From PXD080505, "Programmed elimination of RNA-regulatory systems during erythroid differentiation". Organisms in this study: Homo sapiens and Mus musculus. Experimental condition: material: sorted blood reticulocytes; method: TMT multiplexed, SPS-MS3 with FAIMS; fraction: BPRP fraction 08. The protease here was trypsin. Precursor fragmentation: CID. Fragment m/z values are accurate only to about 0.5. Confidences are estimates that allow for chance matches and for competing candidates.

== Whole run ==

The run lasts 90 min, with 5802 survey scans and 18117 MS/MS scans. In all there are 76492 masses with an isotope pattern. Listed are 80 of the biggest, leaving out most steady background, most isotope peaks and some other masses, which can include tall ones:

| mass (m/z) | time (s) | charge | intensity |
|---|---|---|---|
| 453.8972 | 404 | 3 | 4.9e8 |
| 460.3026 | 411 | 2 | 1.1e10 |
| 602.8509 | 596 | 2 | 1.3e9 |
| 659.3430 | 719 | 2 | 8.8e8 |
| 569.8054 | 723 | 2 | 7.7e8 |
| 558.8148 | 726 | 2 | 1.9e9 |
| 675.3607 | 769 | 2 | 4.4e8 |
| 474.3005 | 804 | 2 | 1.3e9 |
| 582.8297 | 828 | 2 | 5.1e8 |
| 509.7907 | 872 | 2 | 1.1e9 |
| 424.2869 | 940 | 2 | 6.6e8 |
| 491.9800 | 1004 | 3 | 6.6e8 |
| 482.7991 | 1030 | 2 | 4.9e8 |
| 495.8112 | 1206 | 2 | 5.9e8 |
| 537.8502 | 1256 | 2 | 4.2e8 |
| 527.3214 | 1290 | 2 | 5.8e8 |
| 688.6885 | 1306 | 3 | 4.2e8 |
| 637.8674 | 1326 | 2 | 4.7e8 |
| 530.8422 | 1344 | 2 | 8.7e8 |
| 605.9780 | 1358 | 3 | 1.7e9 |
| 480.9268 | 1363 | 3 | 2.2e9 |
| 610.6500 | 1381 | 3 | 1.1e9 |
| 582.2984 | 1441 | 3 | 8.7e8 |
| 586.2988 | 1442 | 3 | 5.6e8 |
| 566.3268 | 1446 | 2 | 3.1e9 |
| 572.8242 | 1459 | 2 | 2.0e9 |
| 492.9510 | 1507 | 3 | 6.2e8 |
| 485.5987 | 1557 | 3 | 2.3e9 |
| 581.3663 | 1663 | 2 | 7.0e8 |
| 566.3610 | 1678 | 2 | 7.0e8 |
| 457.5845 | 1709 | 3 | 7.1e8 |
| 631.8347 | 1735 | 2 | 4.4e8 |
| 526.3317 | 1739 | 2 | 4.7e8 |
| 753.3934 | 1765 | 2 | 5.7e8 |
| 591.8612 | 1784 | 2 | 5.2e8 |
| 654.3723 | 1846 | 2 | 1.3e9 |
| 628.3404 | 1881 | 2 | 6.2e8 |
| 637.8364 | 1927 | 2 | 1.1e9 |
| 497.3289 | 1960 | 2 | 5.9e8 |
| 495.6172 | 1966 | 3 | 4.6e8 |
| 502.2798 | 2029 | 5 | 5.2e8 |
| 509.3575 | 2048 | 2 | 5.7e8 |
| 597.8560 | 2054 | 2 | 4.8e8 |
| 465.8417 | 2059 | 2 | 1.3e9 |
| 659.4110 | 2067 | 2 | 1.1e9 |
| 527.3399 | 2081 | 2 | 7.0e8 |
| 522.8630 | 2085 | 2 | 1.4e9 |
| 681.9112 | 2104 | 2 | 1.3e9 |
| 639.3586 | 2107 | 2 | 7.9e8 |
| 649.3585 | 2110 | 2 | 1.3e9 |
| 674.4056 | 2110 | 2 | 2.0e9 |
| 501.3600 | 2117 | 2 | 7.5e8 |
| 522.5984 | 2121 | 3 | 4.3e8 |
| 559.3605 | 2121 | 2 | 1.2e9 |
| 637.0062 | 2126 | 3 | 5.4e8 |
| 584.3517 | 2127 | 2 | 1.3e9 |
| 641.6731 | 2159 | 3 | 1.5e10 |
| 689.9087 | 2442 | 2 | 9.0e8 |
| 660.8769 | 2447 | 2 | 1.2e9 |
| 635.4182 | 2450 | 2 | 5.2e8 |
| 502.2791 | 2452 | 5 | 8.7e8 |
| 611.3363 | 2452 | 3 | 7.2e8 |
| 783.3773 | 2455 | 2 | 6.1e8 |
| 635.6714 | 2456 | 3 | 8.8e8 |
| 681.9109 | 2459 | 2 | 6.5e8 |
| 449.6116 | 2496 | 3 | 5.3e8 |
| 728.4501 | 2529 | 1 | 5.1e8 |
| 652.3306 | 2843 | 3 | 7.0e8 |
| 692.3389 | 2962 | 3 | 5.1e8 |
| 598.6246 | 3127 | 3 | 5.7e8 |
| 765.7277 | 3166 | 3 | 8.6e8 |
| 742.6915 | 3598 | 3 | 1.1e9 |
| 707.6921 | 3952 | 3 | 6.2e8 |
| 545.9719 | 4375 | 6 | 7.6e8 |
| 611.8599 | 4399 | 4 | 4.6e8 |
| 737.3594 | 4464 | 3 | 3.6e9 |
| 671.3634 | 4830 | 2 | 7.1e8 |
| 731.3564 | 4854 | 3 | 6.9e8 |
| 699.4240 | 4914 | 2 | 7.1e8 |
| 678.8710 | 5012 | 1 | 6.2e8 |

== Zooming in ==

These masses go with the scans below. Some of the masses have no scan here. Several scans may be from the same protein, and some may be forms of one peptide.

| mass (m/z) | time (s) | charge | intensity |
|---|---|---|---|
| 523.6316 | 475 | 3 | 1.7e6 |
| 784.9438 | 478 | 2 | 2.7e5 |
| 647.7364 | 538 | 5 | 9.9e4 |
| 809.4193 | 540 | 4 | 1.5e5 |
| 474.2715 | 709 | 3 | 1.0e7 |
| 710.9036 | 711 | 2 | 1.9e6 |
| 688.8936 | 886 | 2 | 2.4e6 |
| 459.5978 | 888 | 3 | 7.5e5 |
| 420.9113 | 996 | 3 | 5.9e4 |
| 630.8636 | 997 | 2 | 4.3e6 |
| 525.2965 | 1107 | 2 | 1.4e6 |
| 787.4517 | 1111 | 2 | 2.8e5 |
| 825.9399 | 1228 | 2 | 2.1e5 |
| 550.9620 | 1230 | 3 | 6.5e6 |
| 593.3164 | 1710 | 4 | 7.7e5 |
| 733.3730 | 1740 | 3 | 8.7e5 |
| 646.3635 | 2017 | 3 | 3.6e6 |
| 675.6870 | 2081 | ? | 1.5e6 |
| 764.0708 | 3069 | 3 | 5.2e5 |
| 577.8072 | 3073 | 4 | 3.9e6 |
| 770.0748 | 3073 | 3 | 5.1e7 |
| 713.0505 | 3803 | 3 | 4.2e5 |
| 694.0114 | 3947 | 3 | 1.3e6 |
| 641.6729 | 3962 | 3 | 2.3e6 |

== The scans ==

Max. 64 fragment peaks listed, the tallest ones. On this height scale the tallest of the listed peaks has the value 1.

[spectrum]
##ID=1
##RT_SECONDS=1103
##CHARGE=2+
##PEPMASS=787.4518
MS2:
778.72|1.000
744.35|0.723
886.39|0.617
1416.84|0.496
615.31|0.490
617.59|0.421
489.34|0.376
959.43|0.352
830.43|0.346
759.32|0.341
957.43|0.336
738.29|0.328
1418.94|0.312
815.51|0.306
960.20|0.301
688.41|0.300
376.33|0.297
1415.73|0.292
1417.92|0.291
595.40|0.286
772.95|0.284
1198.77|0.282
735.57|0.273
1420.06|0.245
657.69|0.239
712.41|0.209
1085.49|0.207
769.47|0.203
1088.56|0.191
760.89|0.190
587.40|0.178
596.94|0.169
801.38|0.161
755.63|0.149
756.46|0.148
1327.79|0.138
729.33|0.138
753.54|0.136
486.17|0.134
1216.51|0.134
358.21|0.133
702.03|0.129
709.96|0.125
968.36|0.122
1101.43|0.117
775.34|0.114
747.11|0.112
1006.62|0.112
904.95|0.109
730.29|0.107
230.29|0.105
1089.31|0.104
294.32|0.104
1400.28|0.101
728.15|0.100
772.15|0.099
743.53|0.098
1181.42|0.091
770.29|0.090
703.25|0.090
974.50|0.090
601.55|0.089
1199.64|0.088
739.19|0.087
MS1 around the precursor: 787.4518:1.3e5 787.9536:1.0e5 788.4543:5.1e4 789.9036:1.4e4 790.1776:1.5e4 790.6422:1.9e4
ID: [TMT6plex]-QQEEAAAQLK[TMT6plex] [99%]
Peak identities:
y1	376.33
y2	489.34
y3	617.59
y4	688.41
y5	759.32
y6	830.43
y7	959.43
y8	1088.56
y9	1216.51
b1	358.21
b2	486.17
b3	615.31
b4	744.35
b5	815.51
b6	886.39
b7	957.43
b8	1085.49
a3	587.40
b9 or y9-H2O	1198.77
precursor-H2O++	778.72

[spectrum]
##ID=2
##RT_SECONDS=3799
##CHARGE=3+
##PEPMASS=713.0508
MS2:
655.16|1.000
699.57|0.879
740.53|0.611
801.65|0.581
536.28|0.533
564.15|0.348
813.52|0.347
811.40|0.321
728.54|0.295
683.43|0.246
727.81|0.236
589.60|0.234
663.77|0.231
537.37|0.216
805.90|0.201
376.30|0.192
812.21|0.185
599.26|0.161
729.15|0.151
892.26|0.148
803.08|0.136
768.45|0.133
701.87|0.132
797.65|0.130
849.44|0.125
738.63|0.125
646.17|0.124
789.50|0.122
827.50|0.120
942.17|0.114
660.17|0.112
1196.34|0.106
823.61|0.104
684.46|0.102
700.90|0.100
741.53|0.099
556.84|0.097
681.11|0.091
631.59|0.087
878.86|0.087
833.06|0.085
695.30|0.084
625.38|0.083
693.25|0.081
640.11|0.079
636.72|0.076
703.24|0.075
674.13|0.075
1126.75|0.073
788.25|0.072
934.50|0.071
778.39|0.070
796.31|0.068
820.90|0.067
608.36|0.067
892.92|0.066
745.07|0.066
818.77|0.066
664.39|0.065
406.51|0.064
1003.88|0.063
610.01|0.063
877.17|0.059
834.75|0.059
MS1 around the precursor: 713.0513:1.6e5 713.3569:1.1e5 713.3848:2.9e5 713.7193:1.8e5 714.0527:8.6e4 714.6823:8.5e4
ID: [TMT6plex]-VLGGQEPDTSIAGFC[Carbamidomethyl]K[TMT6plex] [99%]
Peak identities:
y1	376.30
y2	536.28
y3	683.43
y4	740.53
y5	811.40
y8++	556.84
b6	813.52
b9	1126.75
b9++	564.15
b11++	663.77
b12++	699.57
b14++	801.65
b11-H2O++	655.16
b13++ or y11++	727.81
y2 isotope	537.37
y4 isotope	741.53
y5 isotope	812.21

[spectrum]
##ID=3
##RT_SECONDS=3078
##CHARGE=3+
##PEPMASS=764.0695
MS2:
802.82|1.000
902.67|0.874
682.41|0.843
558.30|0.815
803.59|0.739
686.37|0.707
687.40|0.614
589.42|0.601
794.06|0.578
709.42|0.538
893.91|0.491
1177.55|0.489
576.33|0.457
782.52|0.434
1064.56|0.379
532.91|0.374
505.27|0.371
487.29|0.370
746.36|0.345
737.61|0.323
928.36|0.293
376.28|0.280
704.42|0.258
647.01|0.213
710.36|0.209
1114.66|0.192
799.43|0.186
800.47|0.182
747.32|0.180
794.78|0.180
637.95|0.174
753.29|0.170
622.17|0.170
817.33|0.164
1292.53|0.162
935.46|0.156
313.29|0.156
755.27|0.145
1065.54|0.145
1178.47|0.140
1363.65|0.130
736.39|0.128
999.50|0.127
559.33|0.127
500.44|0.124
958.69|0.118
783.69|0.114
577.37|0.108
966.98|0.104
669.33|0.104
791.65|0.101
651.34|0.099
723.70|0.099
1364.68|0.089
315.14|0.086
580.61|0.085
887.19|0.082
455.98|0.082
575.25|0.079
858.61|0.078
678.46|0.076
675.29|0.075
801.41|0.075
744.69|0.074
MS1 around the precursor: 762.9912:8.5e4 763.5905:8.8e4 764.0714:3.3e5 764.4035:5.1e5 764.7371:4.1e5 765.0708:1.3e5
ID: unknown

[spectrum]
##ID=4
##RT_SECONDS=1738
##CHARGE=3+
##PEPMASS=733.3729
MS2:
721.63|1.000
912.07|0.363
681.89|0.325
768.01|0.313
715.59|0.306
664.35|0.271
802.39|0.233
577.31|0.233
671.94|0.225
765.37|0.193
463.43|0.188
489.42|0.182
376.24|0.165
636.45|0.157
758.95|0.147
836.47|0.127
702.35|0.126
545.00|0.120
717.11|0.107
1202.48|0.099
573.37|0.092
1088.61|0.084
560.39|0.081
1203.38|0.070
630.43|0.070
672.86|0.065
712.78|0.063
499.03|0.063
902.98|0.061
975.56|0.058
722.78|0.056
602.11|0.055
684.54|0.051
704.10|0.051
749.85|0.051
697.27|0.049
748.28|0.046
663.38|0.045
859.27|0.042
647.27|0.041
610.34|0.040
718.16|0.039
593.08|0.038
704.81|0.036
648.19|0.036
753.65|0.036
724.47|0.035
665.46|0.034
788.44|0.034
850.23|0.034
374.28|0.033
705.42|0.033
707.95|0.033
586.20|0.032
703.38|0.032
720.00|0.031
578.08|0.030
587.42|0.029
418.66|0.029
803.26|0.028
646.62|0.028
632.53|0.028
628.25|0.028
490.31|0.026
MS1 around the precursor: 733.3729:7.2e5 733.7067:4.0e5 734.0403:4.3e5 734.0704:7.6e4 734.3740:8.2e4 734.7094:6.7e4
ID: [TMT6plex]-ETLEGTDLNC[Carbamidomethyl]ATSNSK[TMT6plex] [99%]
Peak identities:
y1	376.24
y2	463.43
y3	577.31
y4	664.35
y5	765.37
y6	836.47
y6++	418.66
b3	573.37
b4	702.35
b7	975.56
b8	1088.61
b8++	545.00
b9	1202.48
b10++	681.89
b12++	768.01
b15++	912.07
y3-NH3	560.39
b12-H2O++	758.95
b13-H2O++	802.39
y4 isotope	665.46
b4 isotope	703.38
b9 isotope	1203.38

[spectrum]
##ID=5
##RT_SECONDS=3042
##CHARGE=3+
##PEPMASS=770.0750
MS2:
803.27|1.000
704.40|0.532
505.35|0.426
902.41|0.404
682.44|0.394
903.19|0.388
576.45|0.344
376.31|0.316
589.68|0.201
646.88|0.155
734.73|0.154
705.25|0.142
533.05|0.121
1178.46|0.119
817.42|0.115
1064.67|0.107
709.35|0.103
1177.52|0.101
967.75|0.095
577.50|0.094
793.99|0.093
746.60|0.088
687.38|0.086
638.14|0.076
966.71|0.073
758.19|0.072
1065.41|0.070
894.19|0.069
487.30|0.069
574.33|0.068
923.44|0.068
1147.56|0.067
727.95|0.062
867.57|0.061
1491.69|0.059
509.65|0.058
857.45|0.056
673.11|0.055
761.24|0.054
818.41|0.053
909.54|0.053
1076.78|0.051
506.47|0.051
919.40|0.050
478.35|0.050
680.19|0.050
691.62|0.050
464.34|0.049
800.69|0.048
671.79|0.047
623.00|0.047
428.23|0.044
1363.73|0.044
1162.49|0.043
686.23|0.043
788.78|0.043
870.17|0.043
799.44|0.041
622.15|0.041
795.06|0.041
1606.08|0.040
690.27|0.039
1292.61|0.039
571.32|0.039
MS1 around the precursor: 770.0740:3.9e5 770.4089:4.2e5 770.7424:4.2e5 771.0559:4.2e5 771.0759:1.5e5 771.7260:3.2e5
ID: [TMT6plex]-QYTSPEEIDAQLQAEK[TMT6plex] [99%]
Peak identities:
y1	376.31
y2	505.35
y3	576.45
y4	704.40
y5	817.42
y9++	623.00
b3	622.15
b4	709.35
b7	1064.67
b7++	533.05
b8	1177.52
b8++	589.68
b9	1292.61
b9++	646.88
b10	1363.73
b10++	682.44
b11	1491.69
b11++	746.60
b12++	803.27
b14++	902.41
y2-H2O	487.30
y5-H2O	799.44
b12-H2O++	793.99
y10++ or y4-NH3	687.38
y2 isotope	506.47
y3 isotope	577.50
y4 isotope	705.25
y5 isotope	818.41

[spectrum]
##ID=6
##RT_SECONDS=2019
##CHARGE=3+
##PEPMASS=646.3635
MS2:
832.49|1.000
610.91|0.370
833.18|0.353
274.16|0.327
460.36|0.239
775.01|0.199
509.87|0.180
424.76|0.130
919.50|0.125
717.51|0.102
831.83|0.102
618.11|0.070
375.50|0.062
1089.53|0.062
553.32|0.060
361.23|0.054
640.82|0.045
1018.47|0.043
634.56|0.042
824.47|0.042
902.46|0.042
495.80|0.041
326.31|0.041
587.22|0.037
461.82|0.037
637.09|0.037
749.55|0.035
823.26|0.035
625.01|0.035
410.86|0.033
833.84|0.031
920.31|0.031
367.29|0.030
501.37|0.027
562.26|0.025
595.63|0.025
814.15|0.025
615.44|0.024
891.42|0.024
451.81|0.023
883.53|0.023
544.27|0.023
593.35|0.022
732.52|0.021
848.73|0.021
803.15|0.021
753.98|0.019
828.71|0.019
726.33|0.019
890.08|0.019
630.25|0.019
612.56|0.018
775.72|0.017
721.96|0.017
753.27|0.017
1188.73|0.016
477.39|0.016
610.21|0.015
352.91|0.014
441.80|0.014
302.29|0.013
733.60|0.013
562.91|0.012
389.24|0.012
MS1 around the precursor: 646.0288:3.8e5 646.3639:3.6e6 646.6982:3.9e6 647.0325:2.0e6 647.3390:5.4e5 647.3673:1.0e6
ID: [TMT6plex]-RLLHVAVSDVNDDVR [99%]
Peak identities:
y2	274.16
y9	1018.47
y10	1089.53
b4	749.55
b5	848.73
b5++	424.76
b8++	553.32
b9++	610.91
b12++	775.01
b4-NH3	732.52
y8++ or b6++	460.36
y9++ or b7++	509.87
b11++ or y6	717.51
b13++ or y7	832.49
b6 or y8	919.50

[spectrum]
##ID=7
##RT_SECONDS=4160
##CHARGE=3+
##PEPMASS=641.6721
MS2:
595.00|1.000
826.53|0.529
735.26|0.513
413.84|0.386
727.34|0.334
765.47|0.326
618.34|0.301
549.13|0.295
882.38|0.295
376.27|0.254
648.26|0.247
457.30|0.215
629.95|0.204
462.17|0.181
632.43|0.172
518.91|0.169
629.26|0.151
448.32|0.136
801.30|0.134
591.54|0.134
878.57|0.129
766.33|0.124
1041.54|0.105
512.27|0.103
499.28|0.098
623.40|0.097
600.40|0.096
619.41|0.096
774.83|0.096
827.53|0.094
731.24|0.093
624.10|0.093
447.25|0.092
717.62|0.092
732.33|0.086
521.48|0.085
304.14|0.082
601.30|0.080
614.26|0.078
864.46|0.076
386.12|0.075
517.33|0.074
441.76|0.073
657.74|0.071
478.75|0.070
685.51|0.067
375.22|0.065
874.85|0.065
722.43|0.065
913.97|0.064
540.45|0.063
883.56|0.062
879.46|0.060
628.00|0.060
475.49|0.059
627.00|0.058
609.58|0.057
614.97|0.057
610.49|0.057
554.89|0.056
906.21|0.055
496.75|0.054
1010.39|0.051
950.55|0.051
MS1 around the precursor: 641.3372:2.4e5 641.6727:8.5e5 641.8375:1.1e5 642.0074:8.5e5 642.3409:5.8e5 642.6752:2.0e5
ID: [TMT6plex]-IGDVLVSQFSGESAER [99%]
Peak identities:
y2	304.14
y3	375.22
y4	462.17
y6	648.26
y7	735.26
y8	882.38
y8++	441.76
y9	1010.39
y10++	549.13
b4	614.26
b5	727.34
b6	826.53
b6++	413.84
b8	1041.54
b8++	521.48
b9++	595.00
b12++	731.24
b13++	774.83
b15++	874.85
y9-H2O++	496.75
b8-H2O++	512.27
b12-H2O++	722.43
b6 isotope	827.53
y8 isotope	883.56

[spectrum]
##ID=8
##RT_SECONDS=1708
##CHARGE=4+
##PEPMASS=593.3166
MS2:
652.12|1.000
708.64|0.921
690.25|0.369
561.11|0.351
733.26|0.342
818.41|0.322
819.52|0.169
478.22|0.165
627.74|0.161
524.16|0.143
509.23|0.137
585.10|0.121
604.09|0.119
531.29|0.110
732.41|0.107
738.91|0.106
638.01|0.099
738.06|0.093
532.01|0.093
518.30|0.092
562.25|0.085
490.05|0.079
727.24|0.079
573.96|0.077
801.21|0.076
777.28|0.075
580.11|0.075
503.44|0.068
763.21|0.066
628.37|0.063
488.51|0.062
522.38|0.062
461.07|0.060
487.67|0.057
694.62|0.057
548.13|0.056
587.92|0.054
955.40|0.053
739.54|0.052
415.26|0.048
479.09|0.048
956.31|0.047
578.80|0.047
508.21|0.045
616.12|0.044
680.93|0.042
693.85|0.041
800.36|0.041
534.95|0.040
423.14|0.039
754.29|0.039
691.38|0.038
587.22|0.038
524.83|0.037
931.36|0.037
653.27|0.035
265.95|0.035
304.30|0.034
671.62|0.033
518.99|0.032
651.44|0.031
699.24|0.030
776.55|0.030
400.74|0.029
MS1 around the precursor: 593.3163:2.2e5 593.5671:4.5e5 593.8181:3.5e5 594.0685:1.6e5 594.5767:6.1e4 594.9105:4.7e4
ID: [TMT6plex]-EK[TMT6plex]EESIQLHQEAWER [50%]; else [TMT6plex]-EK[TMT6plex]EESLQLHQEAWER [50%]
Peak identities, taking the likeliest candidate:
y3	490.05
y4	561.11
y5	690.25
y6	818.41
y7	955.40
y7++	478.22
y12+++	509.23
b5++	531.29
b7++	652.12
b8++	708.64
b9+++	518.30
b11+++	604.09
b12+++	627.74
y4 isotope	562.25
y5 isotope	691.38
y6 isotope	819.52

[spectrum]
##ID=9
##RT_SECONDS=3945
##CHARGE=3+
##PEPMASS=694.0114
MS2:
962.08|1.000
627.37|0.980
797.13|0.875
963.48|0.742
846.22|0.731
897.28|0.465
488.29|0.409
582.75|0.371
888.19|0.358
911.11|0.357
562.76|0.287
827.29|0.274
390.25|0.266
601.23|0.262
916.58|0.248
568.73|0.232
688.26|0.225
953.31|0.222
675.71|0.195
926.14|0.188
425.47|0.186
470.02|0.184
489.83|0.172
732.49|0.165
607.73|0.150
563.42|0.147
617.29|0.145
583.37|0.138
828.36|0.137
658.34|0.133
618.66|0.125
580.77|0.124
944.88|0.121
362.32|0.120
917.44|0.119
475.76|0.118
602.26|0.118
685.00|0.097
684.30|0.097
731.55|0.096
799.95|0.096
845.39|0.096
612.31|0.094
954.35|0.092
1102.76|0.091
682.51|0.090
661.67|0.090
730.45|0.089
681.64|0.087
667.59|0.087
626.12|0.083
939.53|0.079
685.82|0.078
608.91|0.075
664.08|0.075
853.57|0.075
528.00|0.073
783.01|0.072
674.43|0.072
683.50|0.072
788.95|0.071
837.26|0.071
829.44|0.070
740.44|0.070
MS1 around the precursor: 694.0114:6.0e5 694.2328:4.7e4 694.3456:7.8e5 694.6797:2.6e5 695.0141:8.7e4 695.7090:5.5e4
ID: [TMT6plex]-C[Carbamidomethyl]PNPEEGESVLELSLR with a sodium ion in place of a proton (+21.982 Da) (unlocalised) [90%]
Peak identities:
y4	488.29
y5	617.29
y6	730.45
y8	916.58
y10	1102.76
y11++	627.37
y13++	740.44
y15++	846.22
b1	390.25
b3	601.23
b5	827.29
b8++	582.75
b9++	626.12
b10++	675.71
b11++	732.49
b12++	797.13
b13++	853.57
b14++	897.28
b15++	953.31
b14-H2O++	888.19
precursor-H2O+++	688.26
b3 isotope	602.26
b5 isotope	828.36
y8 isotope	917.44

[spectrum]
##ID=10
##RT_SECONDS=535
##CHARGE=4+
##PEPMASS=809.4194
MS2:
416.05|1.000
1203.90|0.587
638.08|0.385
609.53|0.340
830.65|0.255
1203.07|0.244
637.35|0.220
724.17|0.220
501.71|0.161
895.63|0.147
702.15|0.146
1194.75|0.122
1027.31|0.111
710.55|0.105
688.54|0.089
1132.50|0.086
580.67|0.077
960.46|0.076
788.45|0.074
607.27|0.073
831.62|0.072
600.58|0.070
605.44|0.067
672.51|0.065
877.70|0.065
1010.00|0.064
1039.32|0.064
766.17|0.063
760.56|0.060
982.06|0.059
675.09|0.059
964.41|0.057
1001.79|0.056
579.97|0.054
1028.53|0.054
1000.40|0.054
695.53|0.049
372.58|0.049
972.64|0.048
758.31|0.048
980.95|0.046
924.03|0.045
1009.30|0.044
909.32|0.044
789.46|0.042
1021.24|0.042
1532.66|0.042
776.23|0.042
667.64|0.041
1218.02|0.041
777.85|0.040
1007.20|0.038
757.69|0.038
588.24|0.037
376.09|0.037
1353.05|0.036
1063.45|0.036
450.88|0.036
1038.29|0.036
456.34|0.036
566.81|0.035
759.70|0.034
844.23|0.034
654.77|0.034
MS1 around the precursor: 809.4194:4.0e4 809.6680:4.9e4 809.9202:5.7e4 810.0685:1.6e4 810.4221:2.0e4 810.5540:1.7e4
ID: [TMT6plex]-QK[TMT6plex]ANEEDEQEEGGDGASGDPK[TMT6plex]K[TMT6plex] [99%]
Peak identities:
y3	830.65
y3++	416.05
y5++	501.71
y8++	609.53
y10++	695.53
y11++	724.17
y12++	788.45
b4++	450.88
b6++	579.97
b7++	637.35
b8++	702.15
b19++	1203.07
y3 isotope	831.62

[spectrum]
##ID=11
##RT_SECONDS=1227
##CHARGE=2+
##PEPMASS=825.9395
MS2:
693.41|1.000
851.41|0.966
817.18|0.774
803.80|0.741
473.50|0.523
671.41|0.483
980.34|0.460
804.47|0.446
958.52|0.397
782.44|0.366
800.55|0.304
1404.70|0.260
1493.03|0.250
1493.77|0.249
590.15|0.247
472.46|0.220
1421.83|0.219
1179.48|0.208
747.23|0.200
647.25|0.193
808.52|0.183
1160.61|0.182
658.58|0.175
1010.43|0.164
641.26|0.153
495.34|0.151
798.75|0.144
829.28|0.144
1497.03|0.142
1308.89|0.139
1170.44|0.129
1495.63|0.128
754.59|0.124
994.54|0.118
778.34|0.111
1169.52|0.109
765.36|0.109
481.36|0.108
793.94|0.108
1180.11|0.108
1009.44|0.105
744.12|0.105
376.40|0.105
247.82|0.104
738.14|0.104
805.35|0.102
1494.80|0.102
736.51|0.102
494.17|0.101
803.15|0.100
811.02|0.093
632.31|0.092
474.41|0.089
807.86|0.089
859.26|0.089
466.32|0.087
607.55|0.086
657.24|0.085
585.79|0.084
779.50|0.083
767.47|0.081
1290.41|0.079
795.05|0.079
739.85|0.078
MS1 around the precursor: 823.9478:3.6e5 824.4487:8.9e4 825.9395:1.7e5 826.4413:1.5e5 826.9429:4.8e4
ID: [TMT6plex]-LEGQGDEPTPK[TMT6plex] and a sodium ion in place of a proton (+21.982 Da), position not fixed by the fragments [90%]
Peak identities:
y1	376.40
y2	473.50
y4	671.41
y5	800.55
y7	994.54
y9	1179.48
b2	472.46
b4	657.24
b6	851.41
b7	980.34
y10-H2O	1290.41
b9-H2O	1160.61
precursor-H2O++	817.18
y2 isotope	474.41

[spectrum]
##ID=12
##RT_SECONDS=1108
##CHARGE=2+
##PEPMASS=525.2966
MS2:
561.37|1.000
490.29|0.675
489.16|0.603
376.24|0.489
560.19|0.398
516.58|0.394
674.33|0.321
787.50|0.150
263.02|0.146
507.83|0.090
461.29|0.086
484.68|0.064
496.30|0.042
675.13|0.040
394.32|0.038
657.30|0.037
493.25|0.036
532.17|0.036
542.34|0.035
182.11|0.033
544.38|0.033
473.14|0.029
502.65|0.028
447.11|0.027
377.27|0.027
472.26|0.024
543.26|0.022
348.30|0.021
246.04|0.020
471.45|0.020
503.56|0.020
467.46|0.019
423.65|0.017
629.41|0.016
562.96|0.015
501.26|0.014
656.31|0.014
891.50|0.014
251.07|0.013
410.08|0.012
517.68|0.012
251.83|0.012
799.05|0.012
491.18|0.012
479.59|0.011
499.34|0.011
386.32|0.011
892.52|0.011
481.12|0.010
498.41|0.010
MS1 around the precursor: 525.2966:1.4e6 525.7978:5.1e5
ID: DM[Oxidation]LLANK[TMT6plex] [99%]
Peak identities:
y1	376.24
y2	490.29
y3	561.37
y5	787.50
y5++	394.32
b2	263.02
b4	489.16
b5	560.19
y2-H2O	472.26
y3-NH3	544.38
b2-NH3	246.04
b5-H2O	542.34
a4	461.29
a5	532.17
y4 or b6	674.33
precursor-H2O++	516.58
y1 isotope	377.27
y2 isotope	491.18

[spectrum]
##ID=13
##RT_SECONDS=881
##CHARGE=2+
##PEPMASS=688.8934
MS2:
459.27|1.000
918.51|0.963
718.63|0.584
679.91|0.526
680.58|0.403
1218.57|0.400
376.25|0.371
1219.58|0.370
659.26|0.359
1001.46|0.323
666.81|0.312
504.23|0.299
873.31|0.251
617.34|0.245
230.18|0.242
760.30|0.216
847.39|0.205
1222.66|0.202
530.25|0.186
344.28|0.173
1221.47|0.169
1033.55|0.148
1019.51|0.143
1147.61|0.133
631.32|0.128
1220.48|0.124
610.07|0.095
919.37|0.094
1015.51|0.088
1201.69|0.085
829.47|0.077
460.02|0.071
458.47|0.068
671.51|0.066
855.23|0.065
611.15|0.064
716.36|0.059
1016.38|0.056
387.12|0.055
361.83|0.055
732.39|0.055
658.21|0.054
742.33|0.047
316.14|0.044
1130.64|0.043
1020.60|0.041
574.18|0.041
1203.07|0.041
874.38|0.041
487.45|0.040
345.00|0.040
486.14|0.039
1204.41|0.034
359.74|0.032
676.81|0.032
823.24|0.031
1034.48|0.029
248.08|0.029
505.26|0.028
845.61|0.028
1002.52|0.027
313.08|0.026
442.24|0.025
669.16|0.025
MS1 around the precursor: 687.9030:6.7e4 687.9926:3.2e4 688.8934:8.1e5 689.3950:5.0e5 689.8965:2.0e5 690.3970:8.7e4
ID: [TMT6plex]-NDAETLQK[TMT6plex] [99%]
Peak identities:
y1	376.25
y2	504.23
y3	617.34
y4	718.63
y4++	359.74
y5	847.39
y6	918.51
y7	1033.55
b1	344.28
b2	459.27
b3	530.25
b4	659.26
b5	760.30
b6	873.31
b7	1001.46
y5-H2O	829.47
y7-H2O	1015.51
b2-NH3	442.24
b5-H2O	742.33
a1	316.14
a4	631.32
a5	732.39
precursor-H2O++	679.91
y2 isotope	505.26
b6 isotope	874.38
y6 isotope	919.37
b7 isotope	1002.52
y7-H2O isotope	1016.38
y7 isotope	1034.48

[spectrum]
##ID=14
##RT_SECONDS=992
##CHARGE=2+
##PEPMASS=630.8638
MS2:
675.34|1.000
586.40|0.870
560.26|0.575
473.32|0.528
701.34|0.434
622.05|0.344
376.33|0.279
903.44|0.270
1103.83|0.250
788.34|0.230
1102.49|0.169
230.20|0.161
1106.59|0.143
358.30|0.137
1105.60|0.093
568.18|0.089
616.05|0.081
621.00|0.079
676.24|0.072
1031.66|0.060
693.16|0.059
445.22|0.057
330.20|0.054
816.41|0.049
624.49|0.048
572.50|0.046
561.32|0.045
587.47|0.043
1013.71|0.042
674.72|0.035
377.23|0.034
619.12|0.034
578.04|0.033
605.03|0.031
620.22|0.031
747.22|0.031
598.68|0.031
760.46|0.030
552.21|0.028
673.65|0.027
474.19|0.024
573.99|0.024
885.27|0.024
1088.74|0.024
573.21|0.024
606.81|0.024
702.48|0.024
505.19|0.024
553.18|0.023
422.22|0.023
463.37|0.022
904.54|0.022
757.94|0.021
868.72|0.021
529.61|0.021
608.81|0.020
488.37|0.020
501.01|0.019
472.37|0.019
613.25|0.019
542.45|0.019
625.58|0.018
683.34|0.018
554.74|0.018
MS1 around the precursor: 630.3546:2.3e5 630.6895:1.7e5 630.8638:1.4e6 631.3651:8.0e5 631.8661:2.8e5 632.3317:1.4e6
ID: [TMT6plex]-QSDDLPK[TMT6plex] [99%]
Peak identities:
y1	376.33
y2	473.32
y3	586.40
y4	701.34
y5	816.41
y6	903.44
b1	358.30
b2	445.22
b3	560.26
b4	675.34
b5	788.34
a1	330.20
precursor-H2O++	622.05
y1 isotope	377.23
y2 isotope	474.19
b3 isotope	561.32
y3 isotope	587.47
b4 isotope	676.24
y4 isotope	702.48
y6 isotope	904.54

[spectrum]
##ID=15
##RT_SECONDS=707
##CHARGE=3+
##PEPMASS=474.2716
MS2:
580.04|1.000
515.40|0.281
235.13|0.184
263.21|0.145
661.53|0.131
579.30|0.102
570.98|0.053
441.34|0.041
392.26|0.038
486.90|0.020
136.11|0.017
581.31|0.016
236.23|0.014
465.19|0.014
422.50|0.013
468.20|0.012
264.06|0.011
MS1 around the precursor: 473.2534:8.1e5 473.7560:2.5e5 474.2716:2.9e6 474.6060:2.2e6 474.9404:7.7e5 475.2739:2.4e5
ID: VYEGERPLTK[TMT6plex] [99%]
Peak identities:
y7++	515.40
y8++	580.04
y9++	661.53
y9+++	441.34
b2	263.21
b3	392.26
y8-H2O++	570.98
a2	235.13
imm(Y)	136.11

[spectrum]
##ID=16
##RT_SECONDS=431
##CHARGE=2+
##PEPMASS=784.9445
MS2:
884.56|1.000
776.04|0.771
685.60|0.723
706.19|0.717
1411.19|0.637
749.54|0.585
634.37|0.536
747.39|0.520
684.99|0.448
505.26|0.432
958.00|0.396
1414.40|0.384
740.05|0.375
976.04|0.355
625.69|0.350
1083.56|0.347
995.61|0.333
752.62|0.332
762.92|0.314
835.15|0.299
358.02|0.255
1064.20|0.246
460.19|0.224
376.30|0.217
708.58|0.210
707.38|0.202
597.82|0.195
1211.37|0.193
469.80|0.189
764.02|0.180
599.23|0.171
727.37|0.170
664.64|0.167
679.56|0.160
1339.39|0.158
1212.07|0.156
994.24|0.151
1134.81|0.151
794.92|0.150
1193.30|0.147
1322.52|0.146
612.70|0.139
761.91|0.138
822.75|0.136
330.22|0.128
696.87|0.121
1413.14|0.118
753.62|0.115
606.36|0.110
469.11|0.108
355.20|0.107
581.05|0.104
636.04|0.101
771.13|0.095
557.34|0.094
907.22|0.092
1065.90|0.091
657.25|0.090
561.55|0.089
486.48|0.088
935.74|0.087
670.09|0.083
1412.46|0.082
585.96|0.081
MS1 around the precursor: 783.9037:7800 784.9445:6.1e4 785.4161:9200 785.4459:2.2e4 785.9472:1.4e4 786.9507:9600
ID: [TMT6plex]-QQAQHLEEK[TMT6plex] [99%]
Peak identities:
y1	376.30
y2	505.26
y3	634.37
y4	747.39
y5	884.56
y7	1083.56
y8	1211.37
y8++	606.36
b2	486.48
b3	557.34
b2-NH3	469.11
a1	330.22
precursor-H2O++	776.04

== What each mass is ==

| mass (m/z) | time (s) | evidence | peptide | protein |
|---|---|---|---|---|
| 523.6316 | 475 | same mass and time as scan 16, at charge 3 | [TMT6plex]-QQAQHLEEK[TMT6plex] | Akap13 |
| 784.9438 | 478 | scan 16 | [TMT6plex]-QQAQHLEEK[TMT6plex] | Akap13 |
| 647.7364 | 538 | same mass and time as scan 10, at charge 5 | [TMT6plex]-QK[TMT6plex]ANEEDEQEEGGDGASGDPK[TMT6plex]K[TMT6plex] | Pdap1 |
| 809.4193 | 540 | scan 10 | [TMT6plex]-QK[TMT6plex]ANEEDEQEEGGDGASGDPK[TMT6plex]K[TMT6plex] | Pdap1 |
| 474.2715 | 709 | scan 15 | VYEGERPLTK[TMT6plex] | Hspa5 |
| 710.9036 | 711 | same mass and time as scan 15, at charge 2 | VYEGERPLTK[TMT6plex] | Hspa5 |
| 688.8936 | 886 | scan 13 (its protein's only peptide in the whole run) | [TMT6plex]-NDAETLQK[TMT6plex] | Ncapg (rests on one peptide) |
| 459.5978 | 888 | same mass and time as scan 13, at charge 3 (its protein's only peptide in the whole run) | [TMT6plex]-NDAETLQK[TMT6plex] | Ncapg (rests on one peptide) |
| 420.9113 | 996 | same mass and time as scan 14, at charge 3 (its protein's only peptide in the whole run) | [TMT6plex]-QSDDLPK[TMT6plex] | Haus7 (rests on one peptide) |
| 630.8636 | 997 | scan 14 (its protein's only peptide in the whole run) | [TMT6plex]-QSDDLPK[TMT6plex] | Haus7 (rests on one peptide) |
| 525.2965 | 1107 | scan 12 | DM[Oxidation]LLANK[TMT6plex] | Rplp0 (or a close relative) |
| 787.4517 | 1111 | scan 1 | [TMT6plex]-QQEEAAAQLK[TMT6plex] | Upf2 |
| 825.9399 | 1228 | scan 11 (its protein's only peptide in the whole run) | [TMT6plex]-LEGQGDEPTPK[TMT6plex] with a sodium ion in place of a proton (+21.982 Da) (unlocalised) | Sugt1 (rests on one peptide) |
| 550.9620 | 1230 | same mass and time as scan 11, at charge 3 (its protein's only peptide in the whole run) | [TMT6plex]-LEGQGDEPTPK[TMT6plex], carrying a sodium ion in place of a proton (+21.982 Da) at an undetermined site | Sugt1 (rests on one peptide) |
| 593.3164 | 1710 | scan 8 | [TMT6plex]-EK[TMT6plex]EESIQLHQEAWER (I or L uncertain) | Upf2 |
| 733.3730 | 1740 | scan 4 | [TMT6plex]-ETLEGTDLNC[Carbamidomethyl]ATSNSK[TMT6plex] | Akap13 |
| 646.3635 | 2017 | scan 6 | [TMT6plex]-RLLHVAVSDVNDDVR | Psmd1 |
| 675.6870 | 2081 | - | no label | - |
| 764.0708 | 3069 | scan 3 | no label | - |
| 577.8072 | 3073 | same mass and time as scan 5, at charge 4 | [TMT6plex]-QYTSPEEIDAQLQAEK[TMT6plex] | Pdap1 |
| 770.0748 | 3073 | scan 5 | [TMT6plex]-QYTSPEEIDAQLQAEK[TMT6plex] | Pdap1 |
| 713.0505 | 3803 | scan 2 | [TMT6plex]-VLGGQEPDTSIAGFC[Carbamidomethyl]K[TMT6plex] | Akap13 |
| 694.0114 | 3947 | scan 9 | [TMT6plex]-C[Carbamidomethyl]PNPEEGESVLELSLR with a sodium ion in place of a proton (+21.982 Da); the site is not settled | Pgm2l1 |
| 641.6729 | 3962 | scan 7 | [TMT6plex]-IGDVLVSQFSGESAER | Akap13 |

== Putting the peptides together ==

- Scans 1 and 8: 2 peptides of Regulator of nonsense transcripts 2 (Upf2, A2AT37). These scans cover residues 112-136 of its 1269 residues.
- Scans 2, 4, 7 and 16: 4 peptides of A-kinase anchor protein 13 (Akap13, E9Q394). These scans cover residues 595-610, 1139-1154, 2040-2055 and 2554-2562 of its 2776 residues.
- Scans 5 and 10: 2 peptides of 28 kDa heat- and acid-stable phosphoprotein (Pdap1, Q3UHX2). These scans cover residues 16-53 of its 181 residues.